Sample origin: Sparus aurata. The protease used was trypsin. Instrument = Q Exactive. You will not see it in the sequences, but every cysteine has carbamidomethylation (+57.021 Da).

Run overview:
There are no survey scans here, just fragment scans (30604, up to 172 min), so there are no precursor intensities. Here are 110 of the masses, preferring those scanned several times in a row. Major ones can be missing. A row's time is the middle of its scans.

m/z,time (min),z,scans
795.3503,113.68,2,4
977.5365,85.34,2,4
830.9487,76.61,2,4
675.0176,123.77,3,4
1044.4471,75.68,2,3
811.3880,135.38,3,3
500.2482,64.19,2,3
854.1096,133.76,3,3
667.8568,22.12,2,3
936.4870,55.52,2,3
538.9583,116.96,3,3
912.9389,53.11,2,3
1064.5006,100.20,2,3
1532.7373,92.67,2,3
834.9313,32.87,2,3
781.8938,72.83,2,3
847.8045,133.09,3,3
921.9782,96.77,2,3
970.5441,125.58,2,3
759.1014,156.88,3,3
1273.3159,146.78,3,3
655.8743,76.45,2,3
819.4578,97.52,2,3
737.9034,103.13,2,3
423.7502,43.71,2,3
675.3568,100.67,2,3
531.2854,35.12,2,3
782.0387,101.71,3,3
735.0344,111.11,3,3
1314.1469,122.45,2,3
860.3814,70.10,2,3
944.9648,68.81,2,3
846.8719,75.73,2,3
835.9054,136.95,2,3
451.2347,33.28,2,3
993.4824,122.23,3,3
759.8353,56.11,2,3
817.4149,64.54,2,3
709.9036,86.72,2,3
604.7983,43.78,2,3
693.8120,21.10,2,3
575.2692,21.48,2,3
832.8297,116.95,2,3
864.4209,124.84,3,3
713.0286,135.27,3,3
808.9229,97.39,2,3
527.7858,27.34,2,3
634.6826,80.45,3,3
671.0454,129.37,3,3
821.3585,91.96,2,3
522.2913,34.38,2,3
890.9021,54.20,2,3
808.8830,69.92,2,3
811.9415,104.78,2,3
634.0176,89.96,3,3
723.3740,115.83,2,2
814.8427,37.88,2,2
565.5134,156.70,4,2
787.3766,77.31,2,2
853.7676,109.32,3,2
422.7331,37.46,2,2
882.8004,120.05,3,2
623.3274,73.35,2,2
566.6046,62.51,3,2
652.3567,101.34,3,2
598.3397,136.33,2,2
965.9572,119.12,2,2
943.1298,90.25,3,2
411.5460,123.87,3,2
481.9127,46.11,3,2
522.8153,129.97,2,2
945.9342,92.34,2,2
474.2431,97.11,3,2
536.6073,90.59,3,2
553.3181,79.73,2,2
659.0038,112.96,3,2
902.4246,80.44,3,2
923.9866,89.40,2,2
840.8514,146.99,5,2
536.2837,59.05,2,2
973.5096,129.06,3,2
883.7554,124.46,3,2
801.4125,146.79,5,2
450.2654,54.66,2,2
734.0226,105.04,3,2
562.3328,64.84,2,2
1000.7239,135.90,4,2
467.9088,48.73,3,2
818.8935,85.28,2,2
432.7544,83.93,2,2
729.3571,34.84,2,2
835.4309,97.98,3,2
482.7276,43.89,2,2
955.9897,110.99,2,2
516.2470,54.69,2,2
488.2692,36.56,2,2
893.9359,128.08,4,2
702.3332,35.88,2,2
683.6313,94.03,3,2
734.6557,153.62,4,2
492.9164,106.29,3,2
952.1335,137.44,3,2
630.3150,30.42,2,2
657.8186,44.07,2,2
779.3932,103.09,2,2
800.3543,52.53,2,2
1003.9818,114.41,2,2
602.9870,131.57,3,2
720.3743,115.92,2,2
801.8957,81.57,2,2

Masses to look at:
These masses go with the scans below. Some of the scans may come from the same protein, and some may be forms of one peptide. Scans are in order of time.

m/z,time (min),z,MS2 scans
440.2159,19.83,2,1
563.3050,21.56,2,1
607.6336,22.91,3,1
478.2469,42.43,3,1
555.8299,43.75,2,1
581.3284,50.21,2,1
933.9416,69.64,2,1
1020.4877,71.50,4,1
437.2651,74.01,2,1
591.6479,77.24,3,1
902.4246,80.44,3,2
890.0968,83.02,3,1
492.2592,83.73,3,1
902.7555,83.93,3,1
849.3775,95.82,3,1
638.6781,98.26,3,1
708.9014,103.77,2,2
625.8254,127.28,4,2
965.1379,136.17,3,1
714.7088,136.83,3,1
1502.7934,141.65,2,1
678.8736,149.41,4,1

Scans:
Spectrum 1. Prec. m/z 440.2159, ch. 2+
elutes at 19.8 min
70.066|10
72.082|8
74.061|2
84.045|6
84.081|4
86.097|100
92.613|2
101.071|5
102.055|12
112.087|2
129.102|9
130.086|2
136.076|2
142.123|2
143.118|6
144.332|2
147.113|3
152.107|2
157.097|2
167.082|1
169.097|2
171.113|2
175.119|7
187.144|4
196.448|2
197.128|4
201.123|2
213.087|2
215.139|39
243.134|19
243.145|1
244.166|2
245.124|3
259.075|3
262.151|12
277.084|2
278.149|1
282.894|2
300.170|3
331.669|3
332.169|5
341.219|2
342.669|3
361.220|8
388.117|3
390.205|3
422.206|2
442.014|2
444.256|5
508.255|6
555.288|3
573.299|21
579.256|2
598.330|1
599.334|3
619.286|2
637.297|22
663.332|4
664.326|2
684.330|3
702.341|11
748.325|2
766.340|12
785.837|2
Annotated peaks: 175.12: y1 +R, 262.15: y2 +S, 361.22: y3 +V, 508.26: y4 +M(+15.99), 637.30: y5 +E, 766.34: y6 +E, 243.13: b2 +LE, 245.12: y2-17, 444.26: y4-64, 573.30: y5-64, 619.29: y5-18, 702.34: y6-64, 748.33: y6-18, 215.14: a2, 259.08: EM(+15.99)-18 internal, 277.08: EM(+15.99) internal, 72.08: imm. V, 84.05: imm. E-18, 86.10: imm. L/I, 102.06: imm. E, 112.09: imm. R-17
Candidate sequences:
1. LEEM(+15.99)VSR	99%

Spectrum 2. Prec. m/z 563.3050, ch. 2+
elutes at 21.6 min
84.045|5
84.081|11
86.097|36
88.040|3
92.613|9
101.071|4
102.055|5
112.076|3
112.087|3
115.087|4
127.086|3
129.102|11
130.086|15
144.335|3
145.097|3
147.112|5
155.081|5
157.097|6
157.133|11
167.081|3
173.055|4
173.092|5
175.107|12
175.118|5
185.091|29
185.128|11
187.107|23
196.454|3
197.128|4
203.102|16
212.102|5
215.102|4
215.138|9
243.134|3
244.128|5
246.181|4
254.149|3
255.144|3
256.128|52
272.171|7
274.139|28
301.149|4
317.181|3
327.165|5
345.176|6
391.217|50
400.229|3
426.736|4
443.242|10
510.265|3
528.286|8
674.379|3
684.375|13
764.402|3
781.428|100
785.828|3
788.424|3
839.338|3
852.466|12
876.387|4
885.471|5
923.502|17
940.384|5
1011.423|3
Annotated peaks: 175.12: y1 +R, 272.17: y2 +P, 400.23: y3 +Q, 528.29: y4 +Q, 684.38: y6 +GV, 781.43: y7 +P, 391.22: y7^2, 852.47: y8 +A, 426.74: y8^2, 923.50: y9 +A, 203.10: b2 +TT, 274.14: b3 +A, 345.18: b4 +A, 255.14: y2-17, 764.40: y7-17, 185.09: b2-18, 256.13: b3-18, 327.17: b4-18, 175.11: a2, 317.18: a4, 127.09: PG-28 internal, 129.10: GV-28 internal, 145.10: TA-28 internal, 155.08: PG internal, 157.10: GV internal, 173.09: TA internal, 244.13: TAA internal, 254.15: PGV internal, 510.27: PGVQQ internal, 84.05: imm. Q-17, 101.07: imm. Q, 112.09: imm. R-17
Candidate sequences:
1. TTAAPGVQQPR	99%

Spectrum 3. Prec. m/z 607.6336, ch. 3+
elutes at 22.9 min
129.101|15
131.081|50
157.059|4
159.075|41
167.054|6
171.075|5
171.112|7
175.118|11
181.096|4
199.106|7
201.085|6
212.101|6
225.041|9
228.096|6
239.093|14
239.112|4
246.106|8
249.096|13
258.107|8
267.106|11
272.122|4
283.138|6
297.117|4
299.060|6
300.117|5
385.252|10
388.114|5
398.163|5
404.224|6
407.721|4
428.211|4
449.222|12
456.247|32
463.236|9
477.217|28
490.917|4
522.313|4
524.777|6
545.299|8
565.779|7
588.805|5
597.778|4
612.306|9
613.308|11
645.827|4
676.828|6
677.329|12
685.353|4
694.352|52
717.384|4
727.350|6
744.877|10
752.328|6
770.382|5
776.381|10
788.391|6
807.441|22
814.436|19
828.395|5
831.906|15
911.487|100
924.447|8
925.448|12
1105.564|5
Annotated peaks: 175.12: y1 +R, 545.30: y5, 717.38: y7 +TA, 814.44: y8 +P, 407.72: y8^2, 911.49: y9 +P, 456.25: y9^2, 524.78: y10^2 +H, 1105.56: y11 +G, 588.81: y12^2 +A, 645.83: y13^2 +N, 694.35: y14^2 +P, 744.88: y15^2 +T, 788.39: y16^2 +S, 831.91: y17^2 +S, 159.08: b2 +SA, 246.11: b3 +S, 685.35: y14-18^2, 228.10: b3-18, 131.08: a2, 171.11: TP-28 internal, 181.10: TP-18 internal, 199.11: TP internal, 212.10: PN internal, 283.14: PNA internal, 477.22: PNAGH internal
Candidate sequences:
1. SASSTPNAGHPPTAPTTAR	99%

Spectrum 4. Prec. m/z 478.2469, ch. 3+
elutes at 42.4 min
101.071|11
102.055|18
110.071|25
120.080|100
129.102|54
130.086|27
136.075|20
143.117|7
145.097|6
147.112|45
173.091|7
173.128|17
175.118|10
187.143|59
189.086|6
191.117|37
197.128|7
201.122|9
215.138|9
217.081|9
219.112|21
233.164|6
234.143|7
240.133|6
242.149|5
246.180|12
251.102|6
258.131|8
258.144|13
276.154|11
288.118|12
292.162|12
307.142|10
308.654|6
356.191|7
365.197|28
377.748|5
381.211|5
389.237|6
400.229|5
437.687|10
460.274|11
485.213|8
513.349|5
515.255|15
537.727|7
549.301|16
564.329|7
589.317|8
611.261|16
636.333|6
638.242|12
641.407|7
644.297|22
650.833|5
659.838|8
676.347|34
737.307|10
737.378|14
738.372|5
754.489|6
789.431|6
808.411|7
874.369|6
Annotated peaks: 147.11: y1 +K, 276.15: y2 +E, 389.24: y3 +L, 460.27: y4 +A, 589.32: y5 +E, 676.35: y6 +S, 789.43: y7 +L, 400.23: b3 +RKD, 515.26: b4 +D, 258.13: b4^2, 644.30: b5 +E, 129.10: y1-18, 130.09: y1-17, 258.14: y2-18, 288.12: SEA internal, 102.06: imm. E
Candidate sequences:
1. RKDDELSEALEK	99%

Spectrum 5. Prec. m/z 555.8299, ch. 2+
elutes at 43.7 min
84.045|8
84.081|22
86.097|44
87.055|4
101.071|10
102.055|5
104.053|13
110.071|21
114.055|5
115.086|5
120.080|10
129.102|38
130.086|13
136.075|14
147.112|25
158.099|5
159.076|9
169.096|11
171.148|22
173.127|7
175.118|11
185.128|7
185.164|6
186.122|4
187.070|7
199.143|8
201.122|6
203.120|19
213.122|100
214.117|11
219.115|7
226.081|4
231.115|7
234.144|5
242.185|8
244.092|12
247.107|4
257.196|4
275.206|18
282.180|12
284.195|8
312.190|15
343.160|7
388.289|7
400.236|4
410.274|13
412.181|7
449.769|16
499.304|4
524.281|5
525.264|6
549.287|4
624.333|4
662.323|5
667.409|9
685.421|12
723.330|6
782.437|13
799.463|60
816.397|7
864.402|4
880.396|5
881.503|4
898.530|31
Annotated peaks: 147.11: y1 +K, 275.21: y2 +K, 388.29: y3 +L, 685.42: y6 +EPA, 799.46: y7 +N, 400.24: y7^2, 898.53: y8 +V, 449.77: y8^2, 499.30: y9^2 +V, 114.06: b1 +(+42.01)-A, 213.12: b2 +V, 312.19: b3 +V, 129.10: y1-18, 130.09: y1-17, 257.20: y2-18, 667.41: y6-18, 782.44: y7-17, 881.50: y8-17, 185.13: a2, 284.20: a3, 169.10: PA internal, 171.15: VV-28 internal, 186.12: VN-28 internal, 199.14: VV internal, 214.12: VN internal, 226.08: NE-18 internal, 242.19: LK internal, 244.09: NE internal, 282.18: PAL internal, 343.16: VNE internal, 410.27: PALK internal, 412.18: NEPA internal, 84.05: imm. E-18, 84.08: imm. K-17, 86.10: imm. L/I, 87.06: imm. N, 102.06: imm. E
Candidate sequences:
1. (+42.01)-AVVNEPALKK	99%

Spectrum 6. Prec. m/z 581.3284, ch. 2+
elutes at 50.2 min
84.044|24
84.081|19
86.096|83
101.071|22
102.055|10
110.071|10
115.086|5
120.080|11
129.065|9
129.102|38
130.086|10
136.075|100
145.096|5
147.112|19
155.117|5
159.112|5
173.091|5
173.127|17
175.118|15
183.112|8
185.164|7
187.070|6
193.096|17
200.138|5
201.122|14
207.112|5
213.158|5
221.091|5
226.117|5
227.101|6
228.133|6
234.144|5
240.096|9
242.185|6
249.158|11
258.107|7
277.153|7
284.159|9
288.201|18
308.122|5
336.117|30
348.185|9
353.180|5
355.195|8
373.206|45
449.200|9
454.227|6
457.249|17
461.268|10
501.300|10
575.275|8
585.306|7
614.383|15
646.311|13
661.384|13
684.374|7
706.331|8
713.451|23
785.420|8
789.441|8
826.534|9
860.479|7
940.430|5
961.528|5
Annotated peaks: 147.11: y1 +K, 373.21: y3 +PE, 501.30: y4 +K, 614.38: y5 +L, 713.45: y6 +V, 826.53: y7 +L, 336.12: b3 +GDY, 449.20: b4 +L, 789.44: b7 +VLK, 129.10: y1-18, 130.09: y1-17, 355.20: y3-18, 308.12: a3, 185.16: LV-28 internal, 213.16: LV internal, 227.10: PE internal, 242.19: LK internal, 249.16: YL-28 internal, 277.15: YL internal, 84.04: imm. E-18, 84.08: imm. K-17, 86.10: imm. L/I, 102.06: imm. E, 136.08: imm. Y
Candidate sequences:
1. GDYLVLKPEK	99%

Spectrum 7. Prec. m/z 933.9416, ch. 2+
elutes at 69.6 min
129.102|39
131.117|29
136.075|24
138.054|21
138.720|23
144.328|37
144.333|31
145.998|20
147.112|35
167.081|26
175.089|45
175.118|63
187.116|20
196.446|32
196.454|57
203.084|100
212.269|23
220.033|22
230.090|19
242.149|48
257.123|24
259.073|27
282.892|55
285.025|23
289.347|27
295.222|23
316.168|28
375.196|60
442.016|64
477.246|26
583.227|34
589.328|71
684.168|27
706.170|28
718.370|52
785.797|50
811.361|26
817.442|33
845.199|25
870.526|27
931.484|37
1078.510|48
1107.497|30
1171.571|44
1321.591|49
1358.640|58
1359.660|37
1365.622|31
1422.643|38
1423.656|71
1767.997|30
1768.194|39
Annotated peaks: none
Candidate sequences: none found

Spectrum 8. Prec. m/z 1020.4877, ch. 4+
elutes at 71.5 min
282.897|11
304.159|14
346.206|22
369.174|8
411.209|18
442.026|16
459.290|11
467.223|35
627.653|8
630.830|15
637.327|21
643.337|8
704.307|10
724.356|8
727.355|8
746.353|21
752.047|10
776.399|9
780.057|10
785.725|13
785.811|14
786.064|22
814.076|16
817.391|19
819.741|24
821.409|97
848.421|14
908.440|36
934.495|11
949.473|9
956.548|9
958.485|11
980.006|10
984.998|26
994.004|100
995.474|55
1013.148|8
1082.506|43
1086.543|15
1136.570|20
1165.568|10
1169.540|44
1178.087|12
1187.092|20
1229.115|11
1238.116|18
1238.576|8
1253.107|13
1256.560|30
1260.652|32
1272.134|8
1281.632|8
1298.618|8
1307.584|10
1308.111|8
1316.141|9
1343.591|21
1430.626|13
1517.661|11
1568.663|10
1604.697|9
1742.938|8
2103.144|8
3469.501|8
Annotated peaks: none
Candidate sequences: not identified

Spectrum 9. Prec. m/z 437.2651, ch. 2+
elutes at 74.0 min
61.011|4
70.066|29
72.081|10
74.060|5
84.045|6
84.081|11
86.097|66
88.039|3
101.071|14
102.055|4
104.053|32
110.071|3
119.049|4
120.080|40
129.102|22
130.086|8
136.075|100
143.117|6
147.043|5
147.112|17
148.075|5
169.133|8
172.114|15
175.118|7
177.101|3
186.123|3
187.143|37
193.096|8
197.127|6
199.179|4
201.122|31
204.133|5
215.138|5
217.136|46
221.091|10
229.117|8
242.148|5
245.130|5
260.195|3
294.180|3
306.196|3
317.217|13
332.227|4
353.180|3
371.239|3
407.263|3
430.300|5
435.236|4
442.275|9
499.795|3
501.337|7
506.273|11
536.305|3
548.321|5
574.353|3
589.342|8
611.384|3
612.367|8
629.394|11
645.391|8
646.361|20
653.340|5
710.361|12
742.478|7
Annotated peaks: 147.11: y1 +K, 260.20: y2 +L, 317.22: y3 +G, 430.30: y4 +L, 501.34: y5 +A, 629.39: y6 +Q, 742.48: y7 +L, 245.13: b2 +ML, 129.10: y1-18, 130.09: y1-17, 612.37: y6-17, 217.14: a2, 242.15: ALG internal, 84.05: imm. Q-17, 84.08: imm. K-17, 86.10: imm. L/I, 101.07: imm. Q, 104.05: imm. M
Candidate sequences:
1. MLQALGLK	99%

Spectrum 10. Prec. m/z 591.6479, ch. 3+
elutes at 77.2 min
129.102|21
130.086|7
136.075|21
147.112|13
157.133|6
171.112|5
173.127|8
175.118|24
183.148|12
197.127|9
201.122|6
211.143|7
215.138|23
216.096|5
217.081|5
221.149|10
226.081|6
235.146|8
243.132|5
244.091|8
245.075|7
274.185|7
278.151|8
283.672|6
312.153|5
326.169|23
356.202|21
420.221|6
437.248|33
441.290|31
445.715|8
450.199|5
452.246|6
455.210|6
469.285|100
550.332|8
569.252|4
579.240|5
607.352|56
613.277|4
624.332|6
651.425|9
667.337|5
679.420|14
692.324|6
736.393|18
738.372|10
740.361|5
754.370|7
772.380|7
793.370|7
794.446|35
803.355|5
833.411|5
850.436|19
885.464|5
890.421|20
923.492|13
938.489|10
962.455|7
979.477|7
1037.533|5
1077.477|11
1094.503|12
Annotated peaks: 175.12: y1 +R, 274.19: y2 +V, 437.25: y3 +Y, 550.33: y4 +I, 607.35: y5 +G, 736.39: y6 +E, 850.44: y7 +N, 979.48: y8 +E, 1094.50: y9 +D, 356.20: b3 +RQA, 469.29: b4 +I, 235.15: b4^2, 283.67: b5^2 +P, 679.42: b6 +L, 794.45: b7 +D, 923.49: b8 +E, 1037.53: b9 +N, 420.22: y3-17, 833.41: y7-17, 962.46: y8-17, 1077.48: y9-17, 441.29: a4, 651.43: a6, 171.11: GI internal, 183.15: IP-28 internal, 211.14: IP internal, 216.10: EN-28 internal, 217.08: DE-28 internal, 226.08: EN-18 internal, 244.09: EN internal, 245.08: DE internal, 326.17: PLD internal, 455.21: PLDE internal, 569.25: PLDEN internal, 136.08: imm. Y
Candidate sequences:
1. RQAIPLDENEGIYVR	99%

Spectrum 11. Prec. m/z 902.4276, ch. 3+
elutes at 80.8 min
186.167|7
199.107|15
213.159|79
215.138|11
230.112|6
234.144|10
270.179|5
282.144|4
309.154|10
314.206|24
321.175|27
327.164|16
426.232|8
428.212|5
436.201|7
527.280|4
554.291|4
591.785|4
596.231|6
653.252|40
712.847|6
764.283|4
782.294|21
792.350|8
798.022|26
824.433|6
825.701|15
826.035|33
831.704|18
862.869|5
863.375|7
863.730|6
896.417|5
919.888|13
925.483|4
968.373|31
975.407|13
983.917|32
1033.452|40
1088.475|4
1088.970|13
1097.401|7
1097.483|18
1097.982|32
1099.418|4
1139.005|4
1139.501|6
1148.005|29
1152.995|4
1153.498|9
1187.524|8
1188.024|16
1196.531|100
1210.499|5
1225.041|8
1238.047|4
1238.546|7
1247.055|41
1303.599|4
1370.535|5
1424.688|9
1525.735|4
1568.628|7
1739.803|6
Annotated peaks: 234.14: y2 +SK, 321.18: y3 +S, 436.20: y4 +D, 596.23: y5 +C, 653.25: y6 +G, 782.29: y7 +E, 968.37: y8 +W, 1210.50: y10 +IE, 1370.54: y11 +C, 1568.63: y13 +PT, 862.87: y14^2 +R, 919.89: y15^2 +N, 983.92: y16^2 +Q, 1033.45: y17^2 +V, 1097.48: y18^2 +Q, 1148.01: y19^2 +T, 1196.53: y20^2 +P, 798.02: y20^3, 1247.06: y21^2 +T, 831.70: y21^3, 1303.60: y22^2 +L, 213.16: b2 +VL, 314.21: b3 +T, 764.28: y7-18, 975.41: y16-17^2, 1088.48: y18-18^2, 1088.97: y18-17^2, 1139.01: y19-18^2, 1139.50: y19-17^2, 1187.52: y20-18^2, 1188.02: y20-17^2, 1238.05: y21-18^2, 1238.55: y21-17^2, 896.42: prec-18^3, 199.11: TP internal, 215.14: LT internal, 230.11: TQ internal, 309.15: PTQ-18 internal, 327.16: PTQ internal, 426.23: PTQV internal, 428.21: TPTQ internal, 554.29: PTQVQ internal, 863.38: y14^2 M+1, 1097.98: y18^2 M+1
Candidate sequences:
1. VLTPTQVQNRPTCIEWEGCDSSK	99%

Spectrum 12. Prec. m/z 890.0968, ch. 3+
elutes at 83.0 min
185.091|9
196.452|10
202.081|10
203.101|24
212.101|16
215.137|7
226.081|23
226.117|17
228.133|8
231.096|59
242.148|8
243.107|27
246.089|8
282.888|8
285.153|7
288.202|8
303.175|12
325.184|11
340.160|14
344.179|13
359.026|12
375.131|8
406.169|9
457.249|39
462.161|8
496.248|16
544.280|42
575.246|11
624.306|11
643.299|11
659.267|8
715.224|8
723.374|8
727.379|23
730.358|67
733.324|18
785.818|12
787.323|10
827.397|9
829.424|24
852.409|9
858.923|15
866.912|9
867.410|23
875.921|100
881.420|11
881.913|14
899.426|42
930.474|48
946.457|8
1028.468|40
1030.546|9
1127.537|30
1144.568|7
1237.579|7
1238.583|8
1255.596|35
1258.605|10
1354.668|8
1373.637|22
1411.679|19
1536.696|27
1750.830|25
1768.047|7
Annotated peaks: 288.20: y2 +IR, 727.38: y7, 899.43: y9 +GD, 1028.47: y10 +E, 1127.54: y11 +V, 1255.60: y12 +Q, 1354.67: y13 +V, 1411.68: y14 +G, 827.40: y16^2 +NQ, 1750.83: y17 +P, 875.92: y17^2, 231.10: b2 +TE, 344.18: b3 +L, 881.42: y9-18, 1237.58: y12-18, 866.91: y17-18^2, 867.41: y17-17^2, 659.27: b6-17, 787.32: b7-18, 203.10: a2, 202.08: SN internal, 212.10: PN internal, 228.13: VQ internal, 243.11: NQ internal, 246.09: NM internal, 285.15: QGV internal, 325.18: IPN internal, 340.16: PNQ internal, 375.13: NME internal, 462.16: SNME internal, 496.25: PNQGV internal, 624.31: PNQGVQ internal, 1238.58: y12-18 M+1
Candidate sequences:
1. TELSNMEIPNQGVQVEGDGSSHAIR	99%

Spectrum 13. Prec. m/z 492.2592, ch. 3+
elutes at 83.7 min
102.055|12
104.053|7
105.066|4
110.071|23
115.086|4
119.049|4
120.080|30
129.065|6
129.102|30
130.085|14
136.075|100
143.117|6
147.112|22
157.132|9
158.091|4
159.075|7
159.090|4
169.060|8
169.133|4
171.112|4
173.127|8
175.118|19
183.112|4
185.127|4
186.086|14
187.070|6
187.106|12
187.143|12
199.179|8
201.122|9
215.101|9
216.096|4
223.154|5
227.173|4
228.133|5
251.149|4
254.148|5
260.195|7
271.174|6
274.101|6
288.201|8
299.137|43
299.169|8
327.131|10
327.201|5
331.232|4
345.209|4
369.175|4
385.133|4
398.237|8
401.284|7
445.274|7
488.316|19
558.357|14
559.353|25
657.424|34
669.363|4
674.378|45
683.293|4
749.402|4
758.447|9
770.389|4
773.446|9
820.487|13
Annotated peaks: 175.12: y1 +R, 288.20: y2 +I, 401.28: y3 +I, 488.32: y4 +S, 559.35: y5 +A, 674.38: y6 +D, 773.45: y7 +V, 186.09: b2 +GQ, 271.17: y2-17, 169.06: b2-17, 385.13: b4-17, 683.29: b7-18, 158.09: a2, 274.10: SEG internal, 102.06: imm. E
Candidate sequences:
1. GQESEGLVDASIIR selected as M+1	99%

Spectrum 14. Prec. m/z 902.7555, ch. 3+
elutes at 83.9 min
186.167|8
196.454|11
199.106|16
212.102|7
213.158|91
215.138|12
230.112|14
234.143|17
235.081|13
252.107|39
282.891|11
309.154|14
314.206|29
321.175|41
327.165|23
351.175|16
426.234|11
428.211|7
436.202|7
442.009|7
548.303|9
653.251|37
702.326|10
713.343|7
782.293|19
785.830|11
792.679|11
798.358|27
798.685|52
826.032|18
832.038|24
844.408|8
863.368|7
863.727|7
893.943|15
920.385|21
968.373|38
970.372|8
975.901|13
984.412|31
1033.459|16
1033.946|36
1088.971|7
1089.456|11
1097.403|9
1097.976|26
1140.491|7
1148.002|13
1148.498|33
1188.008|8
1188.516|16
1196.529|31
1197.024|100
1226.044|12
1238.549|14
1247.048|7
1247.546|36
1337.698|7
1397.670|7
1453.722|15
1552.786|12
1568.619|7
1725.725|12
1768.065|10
Compared with scan 11, this peptide measures about 0.98 Da heavier. Recurring here: scan 11's b3, y2, y3, y4, y6, y7, y8 and y13. Shifted by that mass, divided by the ion's charge: that scan's y15^2 to 920.39, y16^2 to 984.41, y17^2 to 1033.95, y18^2 to 1097.98, y19^2 to 1148.50.
Annotated peaks: 234.14: y2 +SK, 321.18: y3 +S, 436.20: y4 +D, 653.25: y6 +GC, 782.29: y7 +E, 968.37: y8 +W, 1097.40: y9 +E, 1568.62: y13, 920.39: y15^2 +N(+0.98)R, 984.41: y16^2 +Q, 1033.95: y17^2 +V, 1097.98: y18^2 +Q, 1148.50: y19^2 +T, 1197.02: y20^2 +P, 1247.55: y21^2 +T, 832.04: y21^3, 213.16: b2 +VL, 314.21: b3 +T, 975.90: y16-17^2, 1088.97: y18-18^2, 1089.46: y18-17^2, 1188.01: y20-18^2, 1188.52: y20-17^2, 1238.55: y21-18^2, 199.11: TP internal, 212.10: TQ-18 internal, 215.14: LT internal, 230.11: TQ internal, 309.15: PTQ-18 internal, 327.17: PTQ internal, 426.23: PTQV internal, 428.21: TPTQ internal
Candidate sequences:
1. VLTPTQVQN(+0.98)RPTCIEWEGCDSSK	85%

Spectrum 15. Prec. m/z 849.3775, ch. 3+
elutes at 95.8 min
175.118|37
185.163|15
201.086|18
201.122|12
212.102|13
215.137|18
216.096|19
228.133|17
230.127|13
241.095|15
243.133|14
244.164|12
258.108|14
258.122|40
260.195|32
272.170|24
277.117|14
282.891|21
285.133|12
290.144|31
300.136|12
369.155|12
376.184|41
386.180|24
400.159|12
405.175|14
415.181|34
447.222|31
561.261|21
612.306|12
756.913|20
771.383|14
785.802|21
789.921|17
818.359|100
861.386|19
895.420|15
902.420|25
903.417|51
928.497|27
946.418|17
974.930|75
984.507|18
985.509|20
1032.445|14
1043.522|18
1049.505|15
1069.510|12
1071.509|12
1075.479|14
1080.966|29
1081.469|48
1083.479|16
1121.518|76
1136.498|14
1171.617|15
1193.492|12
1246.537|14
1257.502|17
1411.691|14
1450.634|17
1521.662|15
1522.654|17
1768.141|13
Annotated peaks: 175.12: y1 +R, 290.14: y2 +D, 405.18: y3 +D, 818.36: y8, 946.42: y9 +Q, 1083.48: y10 +H, 1246.54: y11 +Y, 1450.63: y13 +GF, 1521.66: y14 +A, 974.93: y18^2, 1032.45: y19^2 +D, 1080.97: y20^2 +P, 258.12: b2 +WA, 386.18: b3 +Q, 369.16: b3-17, 230.13: a2, 300.14: PMA internal, 1081.47: y20^2 M+1, 1522.65: y14 M+1
Candidate sequences:
1. WAQPDPMAQAGFYHQPASTGDDR	99%

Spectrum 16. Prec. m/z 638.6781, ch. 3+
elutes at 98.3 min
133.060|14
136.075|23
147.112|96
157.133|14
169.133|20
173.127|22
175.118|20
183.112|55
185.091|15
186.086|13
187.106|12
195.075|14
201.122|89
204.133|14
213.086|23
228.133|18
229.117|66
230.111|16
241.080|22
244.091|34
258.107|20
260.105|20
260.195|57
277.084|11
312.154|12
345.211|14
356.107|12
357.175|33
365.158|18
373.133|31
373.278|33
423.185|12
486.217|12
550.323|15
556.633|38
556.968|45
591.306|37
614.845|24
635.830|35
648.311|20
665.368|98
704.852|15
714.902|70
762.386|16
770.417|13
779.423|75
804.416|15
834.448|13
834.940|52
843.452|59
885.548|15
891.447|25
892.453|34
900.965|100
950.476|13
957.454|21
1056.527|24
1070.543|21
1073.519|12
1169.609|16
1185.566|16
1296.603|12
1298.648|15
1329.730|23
Annotated peaks: 147.11: y1 +K, 260.20: y2 +L, 373.28: y3 +L, 885.55: y7, 550.32: y9^2 +VD, 614.85: y10^2 +E, 1329.73: y11 +T, 665.37: y11^2, 714.90: y12^2 +V, 779.42: y13^2 +E, 843.45: y14^2 +Q, 900.97: y15^2 +D, 229.12: b2 +LD, 357.18: b3 +Q, 486.22: b4 +E, 1185.57: b10, 770.42: y13-18^2, 834.45: y14-18^2, 834.94: y14-17^2, 892.45: y15-17^2, 201.12: a2, 228.13: NI internal, 230.11: QE-28 internal, 244.09: DQ internal, 258.11: QE internal, 373.13: DQE internal
Candidate sequences:
1. LDQEVTEVDRNIELLK	99%

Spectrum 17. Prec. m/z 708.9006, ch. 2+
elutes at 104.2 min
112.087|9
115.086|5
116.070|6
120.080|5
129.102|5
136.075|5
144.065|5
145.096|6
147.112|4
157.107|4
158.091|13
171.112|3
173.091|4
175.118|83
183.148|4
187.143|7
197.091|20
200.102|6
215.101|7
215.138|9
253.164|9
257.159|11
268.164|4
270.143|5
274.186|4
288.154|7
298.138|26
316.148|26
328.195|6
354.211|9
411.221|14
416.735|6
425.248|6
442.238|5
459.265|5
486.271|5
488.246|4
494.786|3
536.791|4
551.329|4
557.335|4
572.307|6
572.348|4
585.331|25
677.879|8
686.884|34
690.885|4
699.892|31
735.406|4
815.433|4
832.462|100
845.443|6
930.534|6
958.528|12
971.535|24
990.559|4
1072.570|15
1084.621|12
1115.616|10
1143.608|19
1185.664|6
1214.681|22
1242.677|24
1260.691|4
Annotated peaks: none
Candidate sequences: no confident match

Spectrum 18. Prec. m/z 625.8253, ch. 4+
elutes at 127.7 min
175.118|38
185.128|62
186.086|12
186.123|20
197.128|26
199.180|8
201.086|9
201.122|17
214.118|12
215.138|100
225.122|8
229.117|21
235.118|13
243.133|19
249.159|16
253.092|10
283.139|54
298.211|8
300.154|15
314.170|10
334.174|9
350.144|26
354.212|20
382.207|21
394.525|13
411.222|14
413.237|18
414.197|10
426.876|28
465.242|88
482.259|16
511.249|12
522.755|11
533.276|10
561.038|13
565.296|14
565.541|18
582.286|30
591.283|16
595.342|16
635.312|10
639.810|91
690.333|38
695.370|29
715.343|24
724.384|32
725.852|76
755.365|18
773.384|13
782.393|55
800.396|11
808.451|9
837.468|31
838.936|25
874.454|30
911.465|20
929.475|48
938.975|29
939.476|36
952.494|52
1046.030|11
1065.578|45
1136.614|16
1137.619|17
Annotated peaks: 175.12: y1 +R, 533.28: y4 +RSD, 929.48: y8, 465.24: y8^2, 522.76: y9^2 +D, 591.28: y10^2 +H, 394.53: y10^3, 639.81: y11^2 +P, 426.88: y11^3, 690.33: y12^2 +T, 725.85: y13^2 +A, 782.39: y14^2 +L, 838.94: y15^2 +L, 874.45: y16^2 +A, 938.98: y17^2 +E, 243.13: b2 +EL, 411.22: b4 +PA, 911.47: y8-18, 773.38: y14-18^2, 225.12: b2-18, 215.14: a2, 185.13: AL internal, 186.09: AN internal, 186.12: NV-28 internal, 201.09: EA internal, 201.12: VE-28 internal, 214.12: NV internal, 229.12: VE internal, 235.12: PH internal, 253.09: HD internal, 283.14: PAN internal, 298.21: ALL internal, 300.15: VEA internal, 314.17: EAL internal, 350.14: PHD internal, 382.21: PANV internal, 413.24: VEAL internal, 414.20: ANVE internal, 511.25: PANVE internal, 582.29: PANVEA internal, 939.48: y17^2 M+1
Candidate sequences:
1. ELPANVEALLATPHDPLADRSDR	99%

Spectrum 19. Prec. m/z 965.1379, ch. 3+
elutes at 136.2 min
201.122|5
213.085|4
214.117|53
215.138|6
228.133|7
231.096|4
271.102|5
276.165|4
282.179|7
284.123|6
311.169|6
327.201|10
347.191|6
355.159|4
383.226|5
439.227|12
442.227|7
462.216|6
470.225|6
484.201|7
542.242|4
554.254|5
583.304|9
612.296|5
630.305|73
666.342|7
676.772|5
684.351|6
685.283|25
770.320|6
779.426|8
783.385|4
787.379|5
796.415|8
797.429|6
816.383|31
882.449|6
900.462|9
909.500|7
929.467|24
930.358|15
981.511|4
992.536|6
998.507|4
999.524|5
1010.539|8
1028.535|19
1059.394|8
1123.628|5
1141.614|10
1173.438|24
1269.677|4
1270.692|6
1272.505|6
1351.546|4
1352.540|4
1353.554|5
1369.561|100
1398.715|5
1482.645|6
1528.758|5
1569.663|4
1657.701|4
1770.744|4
Annotated peaks: none
Candidate sequences: no peptide assigned
Seems to contain ions of: VSLTEEQLVLWPADAEK, charge 2, m/z 964.50; its peaks: 347.19: y3, 462.22: y4, 630.31: y6, 787.38: b7, 816.38: y7, 900.46: b8, 929.47: y8, 1028.54: y9, 1269.68: y11

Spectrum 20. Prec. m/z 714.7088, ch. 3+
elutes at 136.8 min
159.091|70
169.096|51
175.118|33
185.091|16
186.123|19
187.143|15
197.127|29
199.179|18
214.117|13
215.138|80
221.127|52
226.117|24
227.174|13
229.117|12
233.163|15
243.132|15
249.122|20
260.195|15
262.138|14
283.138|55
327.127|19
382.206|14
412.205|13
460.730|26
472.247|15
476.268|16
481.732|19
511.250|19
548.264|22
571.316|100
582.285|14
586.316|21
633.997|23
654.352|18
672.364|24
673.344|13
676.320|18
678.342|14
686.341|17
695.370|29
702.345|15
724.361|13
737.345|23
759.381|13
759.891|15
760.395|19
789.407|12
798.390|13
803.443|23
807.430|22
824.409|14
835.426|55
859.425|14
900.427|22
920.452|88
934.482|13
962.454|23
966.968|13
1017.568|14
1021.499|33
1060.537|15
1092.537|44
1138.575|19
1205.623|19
Against scan 18, this peptide measures about 358.17 Da lighter. The peaks in common include scan 18's b2 and y1. Moved by the same mass, divided by the ion's charge: scan 18's y8 to 571.32 (y5 here), y10^2 to 412.21 (y7^2 here), y11^2 to 460.73 (y8^2 here), y12^2 to 511.25 (y9^2 here), y16^2 to 695.37 (y13^2 here).
Annotated peaks: 175.12: y1 +R, 571.32: y5, 686.34: y6 +D, 412.21: y7^2 +H, 920.45: y8 +P, 460.73: y8^2, 1021.50: y9 +T, 511.25: y9^2, 1092.54: y10 +A, 1205.62: y11 +L, 695.37: y13^2 +AL, 759.89: y14^2 +E, 634.00: y18^3, 243.13: b2 +EL, 824.41: b8, 215.14: a2, 283.14: PAN internal, 382.21: PANV internal, 582.29: PANVEA internal, 760.40: y14^2 M+1
Candidate sequences:
1. ELPANVEALLATPHDPLADR	99%

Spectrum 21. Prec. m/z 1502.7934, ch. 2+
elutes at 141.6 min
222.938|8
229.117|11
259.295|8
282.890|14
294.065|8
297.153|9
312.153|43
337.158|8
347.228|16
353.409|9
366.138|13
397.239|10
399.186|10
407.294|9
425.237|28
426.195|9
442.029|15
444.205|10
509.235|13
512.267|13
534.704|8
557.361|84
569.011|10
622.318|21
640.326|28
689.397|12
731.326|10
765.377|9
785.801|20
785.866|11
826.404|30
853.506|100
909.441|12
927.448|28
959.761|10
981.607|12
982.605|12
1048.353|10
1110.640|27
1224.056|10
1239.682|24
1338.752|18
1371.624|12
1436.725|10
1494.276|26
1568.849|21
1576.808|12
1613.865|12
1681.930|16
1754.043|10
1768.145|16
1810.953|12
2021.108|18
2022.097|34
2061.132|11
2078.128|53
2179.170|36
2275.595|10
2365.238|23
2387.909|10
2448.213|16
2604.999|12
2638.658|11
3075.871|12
Annotated peaks: 347.23: y3 +TVK, 557.36: y5 +PL, 853.51: y8 +PAQ, 981.61: y9 +K, 1110.64: y10 +E, 1239.68: y11 +E, 1338.75: y12 +V, 1568.85: y14 +TE, 1681.93: y15 +L, 1810.95: y16 +E, 2021.11: y18 +PL, 2078.13: y19 +G, 2179.17: y20 +T, 2365.24: y21 +W, 312.15: b3 +PVD, 425.24: b4 +L, 512.27: b5 +S, 640.33: b6 +Q, 826.40: b7 +W, 927.45: b8 +T, 1436.73: b13, 2448.21: b22, 622.32: b6-18, 909.44: b8-18, 397.24: a4, 1494.28: prec-17^2, 229.12: DL internal, 297.15: PAQ internal, 444.21: DLSQ internal, 982.61: y9 M+1, 2022.10: y18 M+1
Candidate sequences:
1. PVDLSQWTGPLELTEVEEKPAQPLTVK	99%

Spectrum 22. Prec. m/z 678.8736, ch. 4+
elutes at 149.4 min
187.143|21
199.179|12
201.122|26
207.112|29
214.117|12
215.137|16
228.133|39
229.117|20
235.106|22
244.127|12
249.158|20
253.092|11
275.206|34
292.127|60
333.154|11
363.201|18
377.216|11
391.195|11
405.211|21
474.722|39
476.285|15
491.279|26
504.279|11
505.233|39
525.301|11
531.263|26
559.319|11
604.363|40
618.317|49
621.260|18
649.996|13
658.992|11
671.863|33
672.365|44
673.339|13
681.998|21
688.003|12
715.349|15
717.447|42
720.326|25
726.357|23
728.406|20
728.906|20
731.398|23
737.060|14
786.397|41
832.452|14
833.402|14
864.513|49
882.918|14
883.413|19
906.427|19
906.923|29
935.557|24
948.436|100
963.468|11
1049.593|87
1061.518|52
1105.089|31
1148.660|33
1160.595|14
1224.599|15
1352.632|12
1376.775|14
Annotated peaks: 275.21: y2 +KK, 491.28: y4 +TD, 604.36: y5 +L, 717.45: y6 +I, 864.51: y7 +F, 935.56: y8 +A, 1049.59: y9 +N, 525.30: y9^2, 1148.66: y10 +V, 1376.78: y12 +DI, 1105.09: y20^2, 737.06: y20^3, 228.13: b3 +VGA, 391.20: b4 +Y, 504.28: b5 +L, 726.36: b14^2, 363.20: a4, 476.29: a5, 292.13: GAY internal, 333.15: NAF internal, 405.21: GAYL internal, 621.26: PGAHEE internal
Candidate sequences:
1. VGAYLPGAHEEVLDIVNAFILTDKK	99%

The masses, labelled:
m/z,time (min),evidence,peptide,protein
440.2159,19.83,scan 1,LEEM(+15.99)VSR,tsg101a
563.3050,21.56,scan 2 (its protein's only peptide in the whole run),TTAAPGVQQPR,Thyroxine-binding globulin (A0A671VGV1) (rests on one peptide)
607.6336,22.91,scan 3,SASSTPNAGHPPTAPTTAR,BIRC6
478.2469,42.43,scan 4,RKDDELSEALEK,tsg101a
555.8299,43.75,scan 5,(+42.01)-AVVNEPALKK,tsg101a
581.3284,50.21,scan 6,GDYLVLKPEK,L2HGDH
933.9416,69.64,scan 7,unassigned,-
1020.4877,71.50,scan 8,unassigned,-
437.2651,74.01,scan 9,MLQALGLK,MVP
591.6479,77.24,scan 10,RQAIPLDENEGIYVR,MVP
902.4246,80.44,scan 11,VLTPTQVQNRPTCIEWEGCDSSK,pebp1
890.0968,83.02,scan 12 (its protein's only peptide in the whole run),TELSNMEIPNQGVQVEGDGSSHAIR,MED14 (rests on one peptide)
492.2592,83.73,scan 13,GQESEGLVDASIIR selected as M+1,MVP
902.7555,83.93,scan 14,VLTPTQVQN(+0.98)RPTCIEWEGCDSSK,pebp1
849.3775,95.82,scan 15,WAQPDPMAQAGFYHQPASTGDDR,BIRC6
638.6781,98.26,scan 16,LDQEVTEVDRNIELLK,tsg101a
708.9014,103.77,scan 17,unassigned,-
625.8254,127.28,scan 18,ELPANVEALLATPHDPLADRSDR,MVP
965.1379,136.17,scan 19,unassigned,-
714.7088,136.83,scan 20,ELPANVEALLATPHDPLADR,MVP
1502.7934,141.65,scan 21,PVDLSQWTGPLELTEVEEKPAQPLTVK,pebp1
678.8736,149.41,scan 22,VGAYLPGAHEEVLDIVNAFILTDKK,MVP

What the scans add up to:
- Scans 1, 4, 5 and 16: 4 peptides of Tumor susceptibility 101a (tsg101a, A0A671Y0A4). These scans cover residues 2-11 and 270-304 of its 390 residues.
- Scans 3 and 15: 2 peptides of Dual E2 ubiquitin-conjugating enzyme/E3 ubiquitin-protein ligase BIRC6 (BIRC6, A0A671VE82). These scans cover residues 265-287 and 546-564 of its 4967 residues.
- Scans 9, 10, 13, 18, 20 and 22: 6 peptides of Major vault protein (MVP, A0A671WGR6). These scans cover residues 9-22, 214-238, 411-425, 452-474 and 842-849 of its 882 residues.
- Scans 11, 14 and 21: 2 peptides of Phosphatidylethanolamine binding protein 1 (pebp1, A0A671XG20). These scans cover residues 2-28 and 40-62 of its 187 residues.